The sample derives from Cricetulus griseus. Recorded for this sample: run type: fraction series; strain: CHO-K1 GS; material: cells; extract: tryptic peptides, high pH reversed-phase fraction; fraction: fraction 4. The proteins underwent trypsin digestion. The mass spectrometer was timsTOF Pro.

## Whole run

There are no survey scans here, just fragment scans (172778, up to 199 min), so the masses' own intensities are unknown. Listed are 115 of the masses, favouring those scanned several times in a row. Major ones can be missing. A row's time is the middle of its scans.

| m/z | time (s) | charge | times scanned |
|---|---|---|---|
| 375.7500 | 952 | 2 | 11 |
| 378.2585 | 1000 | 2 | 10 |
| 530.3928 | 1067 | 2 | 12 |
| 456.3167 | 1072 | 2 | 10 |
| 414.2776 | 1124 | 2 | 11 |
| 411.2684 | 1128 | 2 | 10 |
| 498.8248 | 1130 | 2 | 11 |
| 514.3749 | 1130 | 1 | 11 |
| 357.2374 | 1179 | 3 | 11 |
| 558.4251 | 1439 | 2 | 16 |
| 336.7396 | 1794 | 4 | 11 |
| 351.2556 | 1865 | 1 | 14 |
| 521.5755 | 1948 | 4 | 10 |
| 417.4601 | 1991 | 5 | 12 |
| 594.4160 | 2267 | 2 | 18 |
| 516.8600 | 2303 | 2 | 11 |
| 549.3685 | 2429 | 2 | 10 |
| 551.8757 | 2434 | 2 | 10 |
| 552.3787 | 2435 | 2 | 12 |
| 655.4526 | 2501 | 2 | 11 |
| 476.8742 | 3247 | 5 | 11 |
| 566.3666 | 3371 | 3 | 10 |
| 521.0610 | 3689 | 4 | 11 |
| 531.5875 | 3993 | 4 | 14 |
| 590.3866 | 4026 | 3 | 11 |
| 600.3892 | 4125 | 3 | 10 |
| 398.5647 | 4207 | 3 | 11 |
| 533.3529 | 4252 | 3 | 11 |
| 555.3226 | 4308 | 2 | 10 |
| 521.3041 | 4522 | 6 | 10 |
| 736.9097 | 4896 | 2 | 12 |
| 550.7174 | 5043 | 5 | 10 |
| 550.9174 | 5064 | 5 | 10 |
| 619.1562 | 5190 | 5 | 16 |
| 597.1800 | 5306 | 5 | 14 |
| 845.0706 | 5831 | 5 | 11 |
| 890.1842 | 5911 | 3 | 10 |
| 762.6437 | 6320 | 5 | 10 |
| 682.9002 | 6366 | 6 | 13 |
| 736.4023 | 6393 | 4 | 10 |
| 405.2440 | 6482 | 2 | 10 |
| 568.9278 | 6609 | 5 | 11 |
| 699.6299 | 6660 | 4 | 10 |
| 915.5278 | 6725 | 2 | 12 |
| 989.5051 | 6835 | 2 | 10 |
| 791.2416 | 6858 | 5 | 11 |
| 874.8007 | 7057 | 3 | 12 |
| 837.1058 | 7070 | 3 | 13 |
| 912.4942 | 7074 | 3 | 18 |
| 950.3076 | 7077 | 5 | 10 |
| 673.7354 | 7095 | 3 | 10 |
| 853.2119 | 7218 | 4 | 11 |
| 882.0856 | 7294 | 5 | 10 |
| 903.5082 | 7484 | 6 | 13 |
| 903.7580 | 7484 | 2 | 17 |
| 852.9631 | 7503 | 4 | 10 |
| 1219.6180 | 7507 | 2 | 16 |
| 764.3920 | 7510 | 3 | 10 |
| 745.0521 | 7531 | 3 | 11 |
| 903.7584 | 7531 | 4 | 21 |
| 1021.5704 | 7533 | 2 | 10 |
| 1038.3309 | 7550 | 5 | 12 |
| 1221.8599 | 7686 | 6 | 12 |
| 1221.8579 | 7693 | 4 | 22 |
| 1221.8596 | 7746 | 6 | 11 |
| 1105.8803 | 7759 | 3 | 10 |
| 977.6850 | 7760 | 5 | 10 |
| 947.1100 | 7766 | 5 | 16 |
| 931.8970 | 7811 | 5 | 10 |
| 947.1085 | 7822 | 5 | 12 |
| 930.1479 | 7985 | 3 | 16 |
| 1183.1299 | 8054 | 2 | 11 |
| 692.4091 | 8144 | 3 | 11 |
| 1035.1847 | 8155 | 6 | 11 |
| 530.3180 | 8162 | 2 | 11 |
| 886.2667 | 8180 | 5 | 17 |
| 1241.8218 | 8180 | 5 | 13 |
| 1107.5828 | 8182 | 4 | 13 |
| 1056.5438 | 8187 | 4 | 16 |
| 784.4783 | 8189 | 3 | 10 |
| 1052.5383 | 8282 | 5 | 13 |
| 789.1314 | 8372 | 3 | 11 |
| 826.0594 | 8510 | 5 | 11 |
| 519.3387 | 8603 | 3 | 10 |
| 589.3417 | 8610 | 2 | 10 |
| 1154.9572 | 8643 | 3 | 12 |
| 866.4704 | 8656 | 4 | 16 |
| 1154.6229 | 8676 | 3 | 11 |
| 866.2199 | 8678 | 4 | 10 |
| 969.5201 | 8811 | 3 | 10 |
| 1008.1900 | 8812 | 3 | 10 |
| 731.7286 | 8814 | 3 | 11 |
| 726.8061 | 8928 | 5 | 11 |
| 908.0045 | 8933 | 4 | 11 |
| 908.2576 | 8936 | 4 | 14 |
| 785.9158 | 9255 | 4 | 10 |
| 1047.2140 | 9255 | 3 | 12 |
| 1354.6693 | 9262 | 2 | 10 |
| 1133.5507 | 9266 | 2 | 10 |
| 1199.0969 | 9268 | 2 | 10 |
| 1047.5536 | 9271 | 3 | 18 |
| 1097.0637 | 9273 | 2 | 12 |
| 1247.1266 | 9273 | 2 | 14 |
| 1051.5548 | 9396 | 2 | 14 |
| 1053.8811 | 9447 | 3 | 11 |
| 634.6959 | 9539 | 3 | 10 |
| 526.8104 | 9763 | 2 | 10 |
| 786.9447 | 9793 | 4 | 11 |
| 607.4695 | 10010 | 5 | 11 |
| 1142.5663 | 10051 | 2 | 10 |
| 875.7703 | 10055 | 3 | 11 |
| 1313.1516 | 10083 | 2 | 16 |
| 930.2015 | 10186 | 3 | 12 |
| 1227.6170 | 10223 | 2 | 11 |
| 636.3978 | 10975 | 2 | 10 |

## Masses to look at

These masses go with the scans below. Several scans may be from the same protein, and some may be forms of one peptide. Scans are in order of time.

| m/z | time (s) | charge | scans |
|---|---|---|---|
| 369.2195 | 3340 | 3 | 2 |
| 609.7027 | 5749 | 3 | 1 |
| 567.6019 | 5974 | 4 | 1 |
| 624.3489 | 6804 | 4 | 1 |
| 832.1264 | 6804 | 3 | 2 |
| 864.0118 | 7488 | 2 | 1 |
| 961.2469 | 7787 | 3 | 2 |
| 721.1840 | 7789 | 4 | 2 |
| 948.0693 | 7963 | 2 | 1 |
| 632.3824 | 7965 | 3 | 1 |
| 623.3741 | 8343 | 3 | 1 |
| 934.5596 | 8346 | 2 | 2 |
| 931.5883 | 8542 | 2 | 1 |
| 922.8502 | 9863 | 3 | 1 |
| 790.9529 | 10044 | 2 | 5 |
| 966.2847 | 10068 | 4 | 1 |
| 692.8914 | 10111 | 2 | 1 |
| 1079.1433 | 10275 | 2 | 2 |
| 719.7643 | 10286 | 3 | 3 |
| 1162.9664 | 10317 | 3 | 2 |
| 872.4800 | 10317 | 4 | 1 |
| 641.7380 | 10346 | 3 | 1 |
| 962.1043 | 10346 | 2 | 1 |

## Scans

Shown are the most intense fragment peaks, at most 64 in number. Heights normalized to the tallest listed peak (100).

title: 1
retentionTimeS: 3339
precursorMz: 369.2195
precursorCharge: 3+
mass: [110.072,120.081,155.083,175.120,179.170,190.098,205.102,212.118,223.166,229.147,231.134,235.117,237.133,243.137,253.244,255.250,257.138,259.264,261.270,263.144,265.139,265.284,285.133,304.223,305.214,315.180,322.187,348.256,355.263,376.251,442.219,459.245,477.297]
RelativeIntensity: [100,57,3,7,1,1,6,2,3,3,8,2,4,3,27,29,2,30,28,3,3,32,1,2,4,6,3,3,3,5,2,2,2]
Leading candidate: [+304.2071]-ATGLHFR
Estimated confidence: 99%
Also possible: none
From: Ras GTPase-activating-like protein IQGAP1 (I79_022378, G3IF62)
Peaks accounted for: 110.072 (imm H) | 120.081 (imm F) | 175.120 (y1) | 257.138 (int HF-CO) | 285.133 (int HF) | 305.214 (intact tag) | 315.180 (y5++) | 322.187 (y2) | 348.256 (a1) | 376.251 (b1) | 442.219 (y3-NH3) | 459.245 (y3) | 477.297 (b2)

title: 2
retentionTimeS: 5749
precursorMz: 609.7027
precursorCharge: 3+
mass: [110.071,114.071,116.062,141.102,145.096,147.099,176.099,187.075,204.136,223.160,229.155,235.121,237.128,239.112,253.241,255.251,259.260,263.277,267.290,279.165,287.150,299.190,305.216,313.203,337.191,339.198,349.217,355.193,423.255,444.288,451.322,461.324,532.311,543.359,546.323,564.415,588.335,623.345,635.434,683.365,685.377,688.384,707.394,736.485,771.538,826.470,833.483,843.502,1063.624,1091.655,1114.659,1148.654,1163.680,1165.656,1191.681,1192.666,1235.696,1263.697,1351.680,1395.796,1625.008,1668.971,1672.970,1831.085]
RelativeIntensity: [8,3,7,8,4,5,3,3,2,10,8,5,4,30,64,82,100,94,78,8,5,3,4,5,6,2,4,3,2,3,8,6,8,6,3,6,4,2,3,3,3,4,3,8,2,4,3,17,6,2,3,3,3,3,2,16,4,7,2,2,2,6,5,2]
Leading candidate: [+304.2071]-RVPADTFTALK[+304.2071]
Estimated confidence: 90%
Also possible: none
From: Ras GTPase-activating-like protein IQGAP1 (I79_022378, G3IF62)
Peaks accounted for: 305.216 (intact tag) | 451.322 (y1) | 461.324 (b1) | 543.359 (b2-NH3) | 564.415 (y2) | 623.345 (b9-H2O++) | 635.434 (y3) | 736.485 (y4) | 826.470 (b5-NH3) | 843.502 (b5) | 1192.666 (b8) | 1263.697 (b9)

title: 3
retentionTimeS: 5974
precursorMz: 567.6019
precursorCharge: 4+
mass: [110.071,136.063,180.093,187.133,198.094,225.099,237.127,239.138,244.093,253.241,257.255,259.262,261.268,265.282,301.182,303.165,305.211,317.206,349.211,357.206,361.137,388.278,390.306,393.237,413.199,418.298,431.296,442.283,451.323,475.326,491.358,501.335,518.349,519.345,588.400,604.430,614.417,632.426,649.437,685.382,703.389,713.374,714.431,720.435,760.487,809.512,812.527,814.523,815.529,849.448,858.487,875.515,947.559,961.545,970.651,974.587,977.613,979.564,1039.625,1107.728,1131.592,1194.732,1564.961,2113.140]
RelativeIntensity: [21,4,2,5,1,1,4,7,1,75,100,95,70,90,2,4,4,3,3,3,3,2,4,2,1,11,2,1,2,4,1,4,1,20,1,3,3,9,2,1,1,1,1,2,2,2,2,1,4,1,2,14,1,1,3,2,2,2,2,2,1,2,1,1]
Leading candidate: [+304.2071]-ITLQDVVSHSK[+304.2071]K[+304.2071]
Estimated confidence: 99%
Also possible: none
From: Ras GTPase-activating-like protein IQGAP1 (I79_022378, G3IF62)
Peaks accounted for: 110.071 (imm H) | 390.306 (a1) | 418.298 (b1) | 451.323 (y1) | 491.358 (a2) | 501.335 (b2-H2O) | 519.345 (b2) | 604.430 (a3) | 614.417 (b3-H2O) | 632.426 (b3) | 760.487 (b4) | 858.487 (b5-NH3) | 875.515 (b5) | 970.651 (y3) | 974.587 (b6) | 1107.728 (y4) | 1194.732 (y5)

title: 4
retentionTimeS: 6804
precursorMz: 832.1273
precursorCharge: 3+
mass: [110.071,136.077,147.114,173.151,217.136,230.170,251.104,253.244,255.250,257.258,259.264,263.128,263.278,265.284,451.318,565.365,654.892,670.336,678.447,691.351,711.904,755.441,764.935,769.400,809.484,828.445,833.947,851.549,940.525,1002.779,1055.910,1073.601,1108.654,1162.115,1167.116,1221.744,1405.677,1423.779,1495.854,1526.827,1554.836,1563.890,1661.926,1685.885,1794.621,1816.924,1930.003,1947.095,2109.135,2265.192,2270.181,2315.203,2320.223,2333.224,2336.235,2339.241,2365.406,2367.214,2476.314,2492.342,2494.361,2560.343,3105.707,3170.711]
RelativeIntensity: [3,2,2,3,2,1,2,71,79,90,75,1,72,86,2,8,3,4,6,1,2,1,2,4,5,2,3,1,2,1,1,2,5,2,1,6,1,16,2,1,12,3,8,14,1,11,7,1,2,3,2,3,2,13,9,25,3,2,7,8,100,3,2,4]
Leading candidate: [+304.2071]-NK[+304.2071]EQLSDMMMINK[+304.2071]
Estimated confidence: 90%
Also possible: none
From: Ras GTPase-activating-like protein IQGAP1 (I79_022378, G3IF62)
Peaks accounted for: 451.318 (y1) | 565.365 (y2) | 654.892 (b6++) | 678.447 (y3) | 769.400 (b8-NH3++) | 809.484 (y4) | 851.549 (b2) | 940.525 (y5) | 1108.654 (b4) | 1221.744 (b5) | 1423.779 (b7) | 1554.836 (b8) | 1685.885 (b9) | 1816.924 (b10) | 1930.003 (b11) | 2494.361 (parent)

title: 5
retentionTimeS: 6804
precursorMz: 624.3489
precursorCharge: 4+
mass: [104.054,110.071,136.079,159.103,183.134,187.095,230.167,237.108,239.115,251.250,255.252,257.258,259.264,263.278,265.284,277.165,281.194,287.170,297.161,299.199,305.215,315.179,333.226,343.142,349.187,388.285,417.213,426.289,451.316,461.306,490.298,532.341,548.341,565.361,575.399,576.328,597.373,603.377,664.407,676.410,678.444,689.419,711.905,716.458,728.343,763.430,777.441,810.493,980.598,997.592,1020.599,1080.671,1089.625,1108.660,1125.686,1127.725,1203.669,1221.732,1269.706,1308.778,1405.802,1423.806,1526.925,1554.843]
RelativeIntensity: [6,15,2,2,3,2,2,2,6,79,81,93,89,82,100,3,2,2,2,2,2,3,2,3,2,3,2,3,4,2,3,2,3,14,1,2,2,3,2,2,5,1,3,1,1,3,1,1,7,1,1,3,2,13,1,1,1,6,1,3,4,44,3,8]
The same neutral mass as scan 4, in a different charge state and at about the same time. The peaks in common include scan 4's b4, b5, b7, b8, y1, y2 and y3.
Leading candidate: [+304.2071]-NK[+304.2071]EQLSDMMMINK[+304.2071]
Estimated confidence: 99%
Also possible: none
From: Ras GTPase-activating-like protein IQGAP1 (I79_022378, G3IF62)
Peaks accounted for: 104.054 (imm M) | 305.215 (intact tag) | 426.289 (b2++) | 451.316 (y1) | 548.341 (y2-NH3) | 565.361 (y2) | 678.444 (y3) | 980.598 (b3) | 1080.671 (a4) | 1108.660 (b4) | 1221.732 (b5) | 1308.778 (b6) | 1405.802 (b7-H2O) | 1423.806 (b7) | 1554.843 (b8)

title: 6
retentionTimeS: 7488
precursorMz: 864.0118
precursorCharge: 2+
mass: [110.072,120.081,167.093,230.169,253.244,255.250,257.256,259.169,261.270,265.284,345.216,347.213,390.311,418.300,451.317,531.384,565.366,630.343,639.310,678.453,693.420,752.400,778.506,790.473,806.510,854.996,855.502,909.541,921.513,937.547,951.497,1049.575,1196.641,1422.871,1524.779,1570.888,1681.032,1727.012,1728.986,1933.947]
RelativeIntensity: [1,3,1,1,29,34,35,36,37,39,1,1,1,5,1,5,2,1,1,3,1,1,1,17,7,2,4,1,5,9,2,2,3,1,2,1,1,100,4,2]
Leading candidate: [+304.2071]-LIFQMPQNK[+304.2071]
Estimated confidence: 99%
Also possible: none
From: Ras GTPase-activating-like protein IQGAP1 (I79_022378, G3IF62)
Peaks accounted for: 120.081 (imm F) | 418.300 (b1) | 451.317 (y1) | 531.384 (b2) | 565.366 (y2) | 678.453 (b3) | 693.420 (y3) | 790.473 (y4) | 806.510 (b4) | 854.996 (parent-H2O++) | 855.502 (parent-NH3++) | 921.513 (y5) | 937.547 (b5) | 1049.575 (y6) | 1196.641 (y7) | 1727.012 (parent)

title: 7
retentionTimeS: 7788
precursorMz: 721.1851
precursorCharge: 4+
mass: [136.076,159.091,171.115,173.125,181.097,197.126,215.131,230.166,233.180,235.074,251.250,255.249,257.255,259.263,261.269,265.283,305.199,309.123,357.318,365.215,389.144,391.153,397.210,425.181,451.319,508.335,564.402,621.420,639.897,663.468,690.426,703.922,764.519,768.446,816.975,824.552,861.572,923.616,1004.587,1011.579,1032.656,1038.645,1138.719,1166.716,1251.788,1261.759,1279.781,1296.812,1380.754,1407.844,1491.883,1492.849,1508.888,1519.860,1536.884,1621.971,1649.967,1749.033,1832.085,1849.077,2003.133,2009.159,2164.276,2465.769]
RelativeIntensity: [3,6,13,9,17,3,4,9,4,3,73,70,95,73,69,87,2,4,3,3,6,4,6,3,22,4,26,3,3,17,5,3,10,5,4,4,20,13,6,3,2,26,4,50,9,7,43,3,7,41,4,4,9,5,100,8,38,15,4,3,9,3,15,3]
Leading candidate: [+304.2071]-SK[+304.2071]VDQIQEIVTGNPTVIK[+304.2071]
Estimated confidence: 99%
Also possible: none
From: Ras GTPase-activating-like protein IQGAP1 (I79_022378, G3IF62)
Peaks accounted for: 451.319 (y1) | 564.402 (y2) | 663.468 (y3) | 764.519 (y4) | 816.975 (b9-NH3++) | 824.552 (b2) | 861.572 (y5) | 923.616 (b3) | 1038.645 (b4) | 1166.716 (b5) | 1251.788 (a6) | 1261.759 (b6-H2O) | 1279.781 (b6) | 1407.844 (b7) | 1508.888 (a8) | 1519.860 (b8-NH3) | 1536.884 (b8) | 1621.971 (a9) | 1649.967 (b9) | 1749.033 (b10) | 1832.085 (b11-H2O) | 2003.133 (b13-H2O)

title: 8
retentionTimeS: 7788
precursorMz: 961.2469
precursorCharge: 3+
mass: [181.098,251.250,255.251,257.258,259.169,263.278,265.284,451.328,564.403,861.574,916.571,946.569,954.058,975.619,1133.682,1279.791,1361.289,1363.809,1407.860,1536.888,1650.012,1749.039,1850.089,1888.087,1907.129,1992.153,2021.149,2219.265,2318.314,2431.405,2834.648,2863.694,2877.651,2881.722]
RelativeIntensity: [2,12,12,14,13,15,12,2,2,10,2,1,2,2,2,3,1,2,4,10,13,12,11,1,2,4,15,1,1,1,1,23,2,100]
Same neutral mass as scan 7, in a different charge state and at about the same time. The peaks in common include that scan's b6, b7, b8, b10, y1, y2 and y5.
Leading candidate: [+304.2071]-SK[+304.2071]VDQIQEIVTGNPTVIK[+304.2071]
Estimated confidence: 99%
Also possible: none
From: Ras GTPase-activating-like protein IQGAP1 (I79_022378, G3IF62)
Peaks accounted for: 451.328 (y1) | 564.403 (y2) | 861.574 (y5) | 954.058 (b12++) | 975.619 (y6) | 1133.682 (y8) | 1279.791 (b6) | 1407.860 (b7) | 1536.888 (b8) | 1749.039 (b10) | 1850.089 (b11) | 1907.129 (b12) | 2021.149 (b13) | 2219.265 (b15) | 2318.314 (b16) | 2431.405 (b17) | 2881.722 (parent)

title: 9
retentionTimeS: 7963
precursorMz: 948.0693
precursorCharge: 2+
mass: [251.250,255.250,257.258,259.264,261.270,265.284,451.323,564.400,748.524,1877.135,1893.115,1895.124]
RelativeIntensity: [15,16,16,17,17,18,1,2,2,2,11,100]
Leading candidate: [+304.2071]-ALEQGC[+57.0215]ALALLK[+304.2071]
Estimated confidence: 85%
Also possible: none
From: Ras GTPase-activating-like protein IQGAP1 (I79_022378, G3IF62)
Peaks accounted for: 451.323 (y1) | 564.400 (y2) | 748.524 (y4) | 1895.124 (parent)

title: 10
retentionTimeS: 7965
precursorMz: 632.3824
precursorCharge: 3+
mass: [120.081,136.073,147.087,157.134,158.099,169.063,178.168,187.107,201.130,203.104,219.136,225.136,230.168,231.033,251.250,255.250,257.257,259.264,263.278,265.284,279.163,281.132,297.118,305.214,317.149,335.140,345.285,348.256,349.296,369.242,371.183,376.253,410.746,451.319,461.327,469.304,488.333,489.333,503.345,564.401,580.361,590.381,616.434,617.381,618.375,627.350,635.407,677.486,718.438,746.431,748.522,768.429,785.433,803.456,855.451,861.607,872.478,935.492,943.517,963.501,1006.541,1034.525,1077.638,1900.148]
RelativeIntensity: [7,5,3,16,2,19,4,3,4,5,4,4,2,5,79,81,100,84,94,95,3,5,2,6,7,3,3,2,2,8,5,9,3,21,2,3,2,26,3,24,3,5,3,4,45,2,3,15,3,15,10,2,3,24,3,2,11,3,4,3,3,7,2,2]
Same neutral mass as scan 9, in a different charge state and at about the same time. Recurring here: scan 9's y1, y2 and y4.
Leading candidate: [+304.2071]-ALEQGC[+57.0215]ALALLK[+304.2071]
Estimated confidence: 99%
Also possible: none
From: Ras GTPase-activating-like protein IQGAP1 (I79_022378, G3IF62)
Peaks accounted for: 305.214 (intact tag) | 348.256 (a1) | 376.253 (b1) | 451.319 (y1) | 489.333 (b2) | 564.401 (y2) | 590.381 (a3) | 618.375 (b3) | 677.486 (y3) | 718.438 (a4) | 746.431 (b4) | 748.522 (y4) | 803.456 (b5) | 861.607 (y5) | 1034.525 (b7)

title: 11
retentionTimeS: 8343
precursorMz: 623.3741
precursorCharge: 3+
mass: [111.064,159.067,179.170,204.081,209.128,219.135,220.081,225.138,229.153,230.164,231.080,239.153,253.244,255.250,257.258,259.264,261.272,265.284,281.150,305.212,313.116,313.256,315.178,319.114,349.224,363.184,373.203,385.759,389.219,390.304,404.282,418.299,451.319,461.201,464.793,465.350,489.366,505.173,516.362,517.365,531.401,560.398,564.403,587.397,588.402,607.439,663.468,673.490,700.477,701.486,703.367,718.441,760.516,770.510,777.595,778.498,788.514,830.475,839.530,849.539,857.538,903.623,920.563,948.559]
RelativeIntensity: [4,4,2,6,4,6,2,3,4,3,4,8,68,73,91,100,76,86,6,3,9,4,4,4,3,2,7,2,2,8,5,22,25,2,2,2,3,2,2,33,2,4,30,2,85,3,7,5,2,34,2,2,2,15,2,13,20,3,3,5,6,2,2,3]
Leading candidate: [+304.2071]-IVAISC[+57.0215]AADVLK[+304.2071]
Estimated confidence: 99%
Also possible: none
From: Proteasome adapter and scaffold protein ECM29 (Ecpas, A0A9J7JAL6)
Peaks accounted for: 305.212 (intact tag) | 390.304 (a1) | 418.299 (b1) | 451.319 (y1) | 489.366 (a2) | 517.365 (b2) | 560.398 (a3) | 564.403 (y2) | 588.402 (b3) | 663.468 (y3) | 673.490 (a4) | 701.486 (b4) | 770.510 (b5-H2O) | 778.498 (y4) | 788.514 (b5) | 849.539 (y5) | 920.563 (y6) | 948.559 (b6)

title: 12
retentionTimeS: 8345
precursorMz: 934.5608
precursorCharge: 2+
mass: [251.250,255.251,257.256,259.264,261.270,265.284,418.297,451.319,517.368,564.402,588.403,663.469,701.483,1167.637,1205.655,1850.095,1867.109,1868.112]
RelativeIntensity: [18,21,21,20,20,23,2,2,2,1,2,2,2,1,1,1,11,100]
The same neutral mass as scan 11, at another charge and at about the same time. The peaks in common include that scan's b1, b2, b3, b4, y1, y2 and y3.
Leading candidate: [+304.2071]-IVAISC[+57.0215]AADVLK[+304.2071]
Estimated confidence: 90%
Also possible: none
From: Proteasome adapter and scaffold protein ECM29 (Ecpas, A0A9J7JAL6)
Peaks accounted for: 418.297 (b1) | 451.319 (y1) | 517.368 (b2) | 564.402 (y2) | 588.403 (b3) | 663.469 (y3) | 701.483 (b4) | 1167.637 (y8) | 1205.655 (b9) | 1868.112 (parent)

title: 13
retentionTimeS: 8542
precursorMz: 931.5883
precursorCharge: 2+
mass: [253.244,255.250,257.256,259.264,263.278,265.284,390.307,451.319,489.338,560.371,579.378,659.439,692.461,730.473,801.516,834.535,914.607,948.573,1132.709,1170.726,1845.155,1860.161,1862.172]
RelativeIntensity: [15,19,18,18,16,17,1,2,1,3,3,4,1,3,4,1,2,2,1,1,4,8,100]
Leading candidate: [+304.2071]-LAAVAAINAAIQK[+304.2071]
Estimated confidence: 90%
Also possible: none
From: Ras GTPase-activating-like protein IQGAP1 (I79_022378, G3IF62)
Peaks accounted for: 390.307 (a1) | 451.319 (y1) | 489.338 (b2) | 560.371 (b3) | 579.378 (y2) | 659.439 (b4) | 692.461 (y3) | 730.473 (b5) | 801.516 (b6) | 834.535 (y5) | 914.607 (b7) | 948.573 (y6) | 1132.709 (y8) | 1170.726 (b10) | 1862.172 (parent)

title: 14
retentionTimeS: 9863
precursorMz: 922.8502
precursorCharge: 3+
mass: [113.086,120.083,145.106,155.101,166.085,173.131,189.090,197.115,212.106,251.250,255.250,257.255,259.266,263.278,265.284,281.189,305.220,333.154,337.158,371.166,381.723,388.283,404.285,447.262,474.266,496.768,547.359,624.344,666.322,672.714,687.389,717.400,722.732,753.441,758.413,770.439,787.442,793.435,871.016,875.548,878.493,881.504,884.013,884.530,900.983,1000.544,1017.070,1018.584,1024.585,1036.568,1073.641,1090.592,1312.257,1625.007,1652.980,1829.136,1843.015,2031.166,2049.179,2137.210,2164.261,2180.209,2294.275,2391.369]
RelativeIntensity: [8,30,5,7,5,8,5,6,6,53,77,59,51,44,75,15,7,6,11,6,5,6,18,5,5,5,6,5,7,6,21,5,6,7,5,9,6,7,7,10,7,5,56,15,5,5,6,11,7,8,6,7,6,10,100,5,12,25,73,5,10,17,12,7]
Leading candidate: [+304.2071]-VPADTFTALK[+304.2071]NPNAMLVNLE
Estimated confidence: 40%
Also possible: none
From: Ras GTPase-activating-like protein IQGAP1 (I79_022378, G3IF62), if the peptide is right
Peaks accounted for: 120.083 (imm F) | 404.285 (b1) | 687.389 (b4) | 770.439 (b5-H2O) | 884.013 (b11++) | 1036.568 (b7) | 1090.592 (b15++) | 1652.980 (b10) | 2031.166 (b14-H2O) | 2049.179 (b14) | 2180.209 (b15)

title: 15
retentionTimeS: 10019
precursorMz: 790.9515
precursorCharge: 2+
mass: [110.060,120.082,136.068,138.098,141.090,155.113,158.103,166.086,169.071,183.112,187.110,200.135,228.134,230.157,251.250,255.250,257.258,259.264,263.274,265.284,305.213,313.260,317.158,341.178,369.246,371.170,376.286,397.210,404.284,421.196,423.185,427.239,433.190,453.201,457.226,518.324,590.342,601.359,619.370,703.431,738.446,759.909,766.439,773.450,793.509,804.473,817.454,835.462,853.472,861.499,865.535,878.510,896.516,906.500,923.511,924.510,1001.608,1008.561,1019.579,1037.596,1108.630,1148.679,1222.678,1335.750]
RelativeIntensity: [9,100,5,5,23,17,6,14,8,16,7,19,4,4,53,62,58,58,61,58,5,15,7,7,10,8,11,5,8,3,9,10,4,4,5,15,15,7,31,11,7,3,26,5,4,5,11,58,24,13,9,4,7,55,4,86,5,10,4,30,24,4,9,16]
Leading candidate: [+304.2071]-VNTFSALANINL
Estimated confidence: 99%
Also possible: none
From: Ras GTPase-activating-like protein IQGAP1 (I79_022378, G3IF62)
Peaks accounted for: 120.082 (imm F) | 228.134 (y2-H2O) | 305.213 (intact tag) | 376.286 (a1) | 404.284 (b1) | 518.324 (b2) | 601.359 (b3-H2O) | 619.370 (b3) | 738.446 (a4) | 766.439 (b4) | 835.462 (b5-H2O) | 853.472 (b5) | 896.516 (a6) | 906.500 (b6-H2O) | 924.510 (b6) | 1019.579 (b7-H2O) | 1037.596 (b7) | 1108.630 (b8) | 1222.678 (b9) | 1335.750 (b10)

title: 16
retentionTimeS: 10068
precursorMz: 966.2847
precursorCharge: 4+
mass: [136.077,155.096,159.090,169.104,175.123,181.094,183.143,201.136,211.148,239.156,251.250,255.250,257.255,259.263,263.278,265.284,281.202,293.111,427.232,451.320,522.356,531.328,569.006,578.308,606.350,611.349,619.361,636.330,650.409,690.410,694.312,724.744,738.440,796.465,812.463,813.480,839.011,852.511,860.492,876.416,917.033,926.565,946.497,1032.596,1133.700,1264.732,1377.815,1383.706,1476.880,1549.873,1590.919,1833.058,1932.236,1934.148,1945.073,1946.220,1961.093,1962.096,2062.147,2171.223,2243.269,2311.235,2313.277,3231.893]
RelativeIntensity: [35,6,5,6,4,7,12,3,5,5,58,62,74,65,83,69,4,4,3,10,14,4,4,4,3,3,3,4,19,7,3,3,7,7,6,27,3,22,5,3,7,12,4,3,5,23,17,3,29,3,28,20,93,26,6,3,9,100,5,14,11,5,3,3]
Leading candidate: [+304.2071]-K[+304.2071]NPNAMLVNLEEPLASTYQDVLYQAK[+304.2071]
Estimated confidence: 99%
Also possible: none
From: Ras GTPase-activating-like protein IQGAP1 (I79_022378, G3IF62)
Peaks accounted for: 136.077 (imm Y) | 451.320 (y1) | 522.356 (y2) | 650.409 (y3) | 813.480 (y4) | 852.511 (b10++) | 917.033 (b11++) | 926.565 (y5) | 1133.700 (b5) | 1264.732 (b6) | 1377.815 (b7) | 1476.880 (b8) | 1590.919 (b9) | 1833.058 (b11) | 1945.073 (b12-NH3) | 1962.096 (b12) | 2243.269 (b15) | 2313.277 (b16-NH3)

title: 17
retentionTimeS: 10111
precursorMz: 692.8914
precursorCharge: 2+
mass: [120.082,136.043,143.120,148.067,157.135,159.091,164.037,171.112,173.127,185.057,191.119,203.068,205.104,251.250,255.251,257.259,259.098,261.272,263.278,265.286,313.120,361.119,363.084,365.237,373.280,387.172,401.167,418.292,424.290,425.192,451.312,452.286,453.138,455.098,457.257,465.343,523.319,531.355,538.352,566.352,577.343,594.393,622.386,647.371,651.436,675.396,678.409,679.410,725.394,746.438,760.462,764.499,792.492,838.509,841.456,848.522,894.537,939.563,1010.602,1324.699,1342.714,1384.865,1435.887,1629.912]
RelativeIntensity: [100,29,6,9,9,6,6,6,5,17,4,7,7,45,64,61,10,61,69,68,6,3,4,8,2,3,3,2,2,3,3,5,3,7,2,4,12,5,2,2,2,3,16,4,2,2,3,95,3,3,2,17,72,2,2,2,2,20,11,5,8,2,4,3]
Leading candidate: [+304.2071]-FAVGIFAINE
Estimated confidence: 98%
Also possible: none
From: Ras GTPase-activating-like protein IQGAP1 (I79_022378, G3IF62)
Peaks accounted for: 120.082 (imm F) | 424.290 (a1) | 452.286 (b1) | 523.319 (b2) | 594.393 (a3) | 622.386 (b3) | 679.410 (b4) | 764.499 (a5) | 792.492 (b5) | 939.563 (b6) | 1010.602 (b7)

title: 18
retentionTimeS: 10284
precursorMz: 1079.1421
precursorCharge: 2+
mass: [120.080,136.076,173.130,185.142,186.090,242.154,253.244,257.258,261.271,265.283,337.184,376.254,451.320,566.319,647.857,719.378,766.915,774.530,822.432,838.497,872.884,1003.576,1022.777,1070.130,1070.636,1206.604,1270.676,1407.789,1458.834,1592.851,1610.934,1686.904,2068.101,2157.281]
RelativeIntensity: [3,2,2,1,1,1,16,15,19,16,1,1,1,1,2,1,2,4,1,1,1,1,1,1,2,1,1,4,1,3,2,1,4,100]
Leading candidate: [+304.2071]-FQEFSDIVIPLIK[+304.2071]
Estimated confidence: 90%
Also possible: none
From: Proteasome adapter and scaffold protein ECM29 (Ecpas, A0A9J7JAL6)
Peaks accounted for: 120.080 (imm F) | 451.320 (y1) | 774.530 (y4) | 1070.130 (parent-H2O++) | 1070.636 (parent-NH3++) | 1270.676 (b8) | 2157.281 (parent)

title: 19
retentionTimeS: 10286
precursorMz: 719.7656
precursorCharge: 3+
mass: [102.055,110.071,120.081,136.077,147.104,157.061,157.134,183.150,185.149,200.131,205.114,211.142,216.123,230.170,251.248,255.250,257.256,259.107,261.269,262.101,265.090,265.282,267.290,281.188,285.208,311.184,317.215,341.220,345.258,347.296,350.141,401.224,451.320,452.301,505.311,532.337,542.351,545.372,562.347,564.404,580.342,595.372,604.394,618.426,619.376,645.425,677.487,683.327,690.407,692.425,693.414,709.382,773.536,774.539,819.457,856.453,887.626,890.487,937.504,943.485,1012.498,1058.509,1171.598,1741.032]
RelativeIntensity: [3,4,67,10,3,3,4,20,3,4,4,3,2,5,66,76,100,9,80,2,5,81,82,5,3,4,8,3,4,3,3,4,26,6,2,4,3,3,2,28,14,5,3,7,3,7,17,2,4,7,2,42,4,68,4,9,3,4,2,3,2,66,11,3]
Leading candidate: [+304.2071]-FQEFSDIVIPLIK[+304.2071]
Estimated confidence: 99%
Also possible: none
From: Proteasome adapter and scaffold protein ECM29 (Ecpas, A0A9J7JAL6)
Peaks accounted for: 102.055 (imm E) | 120.081 (imm F) | 451.320 (y1) | 564.404 (y2) | 580.342 (b2) | 677.487 (y3) | 709.382 (b3) | 774.539 (y4) | 856.453 (b4) | 887.626 (y5) | 943.485 (b5) | 1058.509 (b6) | 1171.598 (b7)
Likely interfering peptide: [+304.2071]-LNLPINIIGLAPLC[+57.0215]ENMPSGK[+304.2071] [z=4] - 595.372 (y3) | 645.425 (b3) | 692.425 (y4) | 937.504 (y6)

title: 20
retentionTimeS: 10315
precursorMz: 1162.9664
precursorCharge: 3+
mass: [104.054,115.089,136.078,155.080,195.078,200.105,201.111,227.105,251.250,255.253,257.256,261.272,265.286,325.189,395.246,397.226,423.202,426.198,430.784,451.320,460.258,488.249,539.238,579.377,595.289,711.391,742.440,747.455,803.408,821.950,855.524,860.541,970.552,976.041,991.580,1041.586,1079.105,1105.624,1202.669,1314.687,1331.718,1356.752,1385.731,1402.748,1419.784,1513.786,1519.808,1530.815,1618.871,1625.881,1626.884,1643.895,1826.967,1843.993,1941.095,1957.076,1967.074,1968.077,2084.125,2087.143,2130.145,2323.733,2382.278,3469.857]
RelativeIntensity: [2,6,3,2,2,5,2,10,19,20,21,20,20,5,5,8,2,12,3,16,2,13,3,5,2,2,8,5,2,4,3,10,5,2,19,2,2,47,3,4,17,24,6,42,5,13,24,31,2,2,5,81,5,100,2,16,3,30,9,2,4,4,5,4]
Leading candidate: [+304.2071]-TVLELMNPEAQLPQVYPFAADLYQK[+304.2071]
Estimated confidence: 99%
Also possible: none
From: Ras GTPase-activating-like protein IQGAP1 (I79_022378, G3IF62)
Peaks accounted for: 104.054 (imm M) | 136.078 (imm Y) | 325.189 (int PQV) | 426.198 (int PEAQ) | 451.320 (y1) | 488.249 (int PQVY) | 579.377 (y2) | 742.440 (y3) | 747.455 (b4) | 855.524 (y4) | 860.541 (b5) | 970.552 (y5) | 991.580 (b6) | 1041.586 (y6) | 1105.624 (b7) | 1202.669 (b8) | 1314.687 (b9-NH3) | 1331.718 (b9) | 1356.752 (y9) | 1385.731 (b10-NH3) | 1402.748 (b10) | 1513.786 (b11-NH3) | 1519.808 (y10) | 1530.815 (b11) | 1618.871 (y11) | 1625.881 (b12-H2O) | 1626.884 (b12-NH3) | 1643.895 (b12) | 1826.967 (y13-NH3) | 1843.993 (y13) | 1957.076 (y14) | 1968.077 (b15) | 2382.278 (y18)

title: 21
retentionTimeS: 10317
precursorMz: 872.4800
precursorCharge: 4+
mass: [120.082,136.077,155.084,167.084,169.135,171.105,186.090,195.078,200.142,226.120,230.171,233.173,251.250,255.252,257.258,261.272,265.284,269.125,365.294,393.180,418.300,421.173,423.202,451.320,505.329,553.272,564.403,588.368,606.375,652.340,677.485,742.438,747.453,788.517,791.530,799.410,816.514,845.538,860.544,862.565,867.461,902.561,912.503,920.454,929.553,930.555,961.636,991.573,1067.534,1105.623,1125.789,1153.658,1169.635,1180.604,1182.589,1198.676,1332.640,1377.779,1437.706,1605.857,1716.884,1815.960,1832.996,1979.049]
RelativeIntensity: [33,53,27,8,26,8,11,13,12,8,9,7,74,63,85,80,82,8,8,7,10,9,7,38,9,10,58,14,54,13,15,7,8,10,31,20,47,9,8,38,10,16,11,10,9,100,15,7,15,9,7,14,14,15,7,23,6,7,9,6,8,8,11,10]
Same neutral mass as scan 20, at another charge and at about the same time. Shared peaks include scan 20's b4, b5, b6, b7, y1 and y3.
Leading candidate: [+304.2071]-TVLELMNPEAQLPQVYPFAADLYQK[+304.2071]
Estimated confidence: 90%
Also possible: none
From: Ras GTPase-activating-like protein IQGAP1 (I79_022378, G3IF62)
Peaks accounted for: 120.082 (imm F) | 136.077 (imm Y) | 451.320 (y1) | 505.329 (b2) | 742.438 (y3) | 747.453 (b4) | 860.544 (b5) | 991.573 (b6) | 1105.623 (b7)

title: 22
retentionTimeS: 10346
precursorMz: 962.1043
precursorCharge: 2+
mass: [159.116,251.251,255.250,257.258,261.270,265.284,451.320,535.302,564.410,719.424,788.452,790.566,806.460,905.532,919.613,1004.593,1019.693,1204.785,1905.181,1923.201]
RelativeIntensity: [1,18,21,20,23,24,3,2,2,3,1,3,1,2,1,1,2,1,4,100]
Leading candidate: [+304.2071]-TEALSVVELLLK[+304.2071]
Estimated confidence: 90%
Also possible: none
From: Proteasome adapter and scaffold protein ECM29 (Ecpas, A0A9J7JAL6)
Peaks accounted for: 451.320 (y1) | 535.302 (b2) | 564.410 (y2) | 719.424 (b4) | 788.452 (b5-H2O) | 790.566 (y4) | 806.460 (b5) | 905.532 (b6) | 919.613 (y5) | 1004.593 (b7) | 1204.785 (y8) | 1923.201 (parent)

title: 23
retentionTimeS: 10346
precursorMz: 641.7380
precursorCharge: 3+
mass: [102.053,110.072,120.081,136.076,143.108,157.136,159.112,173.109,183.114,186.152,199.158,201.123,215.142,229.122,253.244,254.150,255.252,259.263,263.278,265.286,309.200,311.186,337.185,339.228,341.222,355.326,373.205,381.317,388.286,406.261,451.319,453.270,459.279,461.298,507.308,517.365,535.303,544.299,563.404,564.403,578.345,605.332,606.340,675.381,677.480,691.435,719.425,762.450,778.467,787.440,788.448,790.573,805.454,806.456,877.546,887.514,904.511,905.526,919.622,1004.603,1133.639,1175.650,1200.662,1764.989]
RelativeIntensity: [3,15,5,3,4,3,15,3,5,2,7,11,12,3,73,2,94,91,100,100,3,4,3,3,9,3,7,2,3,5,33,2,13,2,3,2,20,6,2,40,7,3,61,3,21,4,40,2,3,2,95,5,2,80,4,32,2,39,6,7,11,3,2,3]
The same neutral mass as scan 22, at another charge and at about the same time. Recurring here: that scan's b4, b5, b6, b7, y1, y2, y4 and y5.
Leading candidate: [+304.2071]-TEALSVVELLLK[+304.2071]
Estimated confidence: 99%
Also possible: none
From: Proteasome adapter and scaffold protein ECM29 (Ecpas, A0A9J7JAL6)
Peaks accounted for: 183.114 (int LS-H2O) | 201.123 (int LS) | 406.261 (b1) | 451.319 (y1) | 507.308 (a2) | 535.303 (b2) | 564.403 (y2) | 578.345 (a3) | 606.340 (b3) | 677.480 (y3) | 719.425 (b4) | 778.467 (a5) | 788.448 (b5-H2O) | 790.573 (y4) | 806.456 (b5) | 887.514 (b6-H2O) | 905.526 (b6) | 919.622 (y5) | 1004.603 (b7) | 1133.639 (b8)

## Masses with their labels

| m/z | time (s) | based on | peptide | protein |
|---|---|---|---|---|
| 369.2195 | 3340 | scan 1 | [+304.2071]-ATGLHFR | Ras GTPase-activating-like protein IQGAP1 (G3IF62) |
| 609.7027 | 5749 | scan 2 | [+304.2071]-RVPADTFTALK[+304.2071] | Ras GTPase-activating-like protein IQGAP1 (G3IF62) |
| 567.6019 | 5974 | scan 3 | [+304.2071]-ITLQDVVSHSK[+304.2071]K[+304.2071] | Ras GTPase-activating-like protein IQGAP1 (G3IF62) |
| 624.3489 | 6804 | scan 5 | [+304.2071]-NK[+304.2071]EQLSDMMMINK[+304.2071] | Ras GTPase-activating-like protein IQGAP1 (G3IF62) |
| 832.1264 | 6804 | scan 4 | [+304.2071]-NK[+304.2071]EQLSDMMMINK[+304.2071] | Ras GTPase-activating-like protein IQGAP1 (G3IF62) |
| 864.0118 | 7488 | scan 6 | [+304.2071]-LIFQMPQNK[+304.2071] | Ras GTPase-activating-like protein IQGAP1 (G3IF62) |
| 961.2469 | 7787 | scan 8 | [+304.2071]-SK[+304.2071]VDQIQEIVTGNPTVIK[+304.2071] | Ras GTPase-activating-like protein IQGAP1 (G3IF62) |
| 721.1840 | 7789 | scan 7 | [+304.2071]-SK[+304.2071]VDQIQEIVTGNPTVIK[+304.2071] | Ras GTPase-activating-like protein IQGAP1 (G3IF62) |
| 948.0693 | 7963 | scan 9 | [+304.2071]-ALEQGC[+57.0215]ALALLK[+304.2071] | Ras GTPase-activating-like protein IQGAP1 (G3IF62) |
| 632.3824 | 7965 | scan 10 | [+304.2071]-ALEQGC[+57.0215]ALALLK[+304.2071] | Ras GTPase-activating-like protein IQGAP1 (G3IF62) |
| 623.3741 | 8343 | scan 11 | [+304.2071]-IVAISC[+57.0215]AADVLK[+304.2071] | Ecpas |
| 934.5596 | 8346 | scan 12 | [+304.2071]-IVAISC[+57.0215]AADVLK[+304.2071] | Ecpas |
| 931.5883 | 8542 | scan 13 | [+304.2071]-LAAVAAINAAIQK[+304.2071] | Ras GTPase-activating-like protein IQGAP1 (G3IF62) |
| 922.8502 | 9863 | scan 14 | [+304.2071]-VPADTFTALK[+304.2071]NPNAMLVNLE (only a guess) | Ras GTPase-activating-like protein IQGAP1 (G3IF62), if the peptide is right |
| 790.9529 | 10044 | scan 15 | [+304.2071]-VNTFSALANINL | Ras GTPase-activating-like protein IQGAP1 (G3IF62) |
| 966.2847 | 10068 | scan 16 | [+304.2071]-K[+304.2071]NPNAMLVNLEEPLASTYQDVLYQAK[+304.2071] | Ras GTPase-activating-like protein IQGAP1 (G3IF62) |
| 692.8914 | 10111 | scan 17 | [+304.2071]-FAVGIFAINE | Ras GTPase-activating-like protein IQGAP1 (G3IF62) |
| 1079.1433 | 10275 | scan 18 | [+304.2071]-FQEFSDIVIPLIK[+304.2071] | Ecpas |
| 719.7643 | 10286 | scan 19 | [+304.2071]-FQEFSDIVIPLIK[+304.2071] | Ecpas |
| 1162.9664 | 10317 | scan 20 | [+304.2071]-TVLELMNPEAQLPQVYPFAADLYQK[+304.2071] | Ras GTPase-activating-like protein IQGAP1 (G3IF62) |
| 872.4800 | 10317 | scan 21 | [+304.2071]-TVLELMNPEAQLPQVYPFAADLYQK[+304.2071] | Ras GTPase-activating-like protein IQGAP1 (G3IF62) |
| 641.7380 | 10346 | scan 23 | [+304.2071]-TEALSVVELLLK[+304.2071] | Ecpas |
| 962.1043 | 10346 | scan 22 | [+304.2071]-TEALSVVELLLK[+304.2071] | Ecpas |

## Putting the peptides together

- Scans 1, 2, 3, 4, 5, 6, 7, 8, 9, 10, 13, 15, 16, 17, 20 and 21: 12 peptides of Ras GTPase-activating-like protein IQGAP1 (I79_022378, G3IF62). These scans cover residues 105-111, 231-266, 303-326, 389-401, 407-431, 623-632, 925-936, 941-953, 989-997 and 1036-1053 of its 1675 residues. Scan 14 may belong here too.
- Scans 11, 12, 18, 19, 22 and 23: 3 peptides of Proteasome adapter and scaffold protein ECM29 (Ecpas, A0A9J7JAL6). These scans cover residues 1633-1644, 1651-1663 and 1785-1796 of its 1845 residues.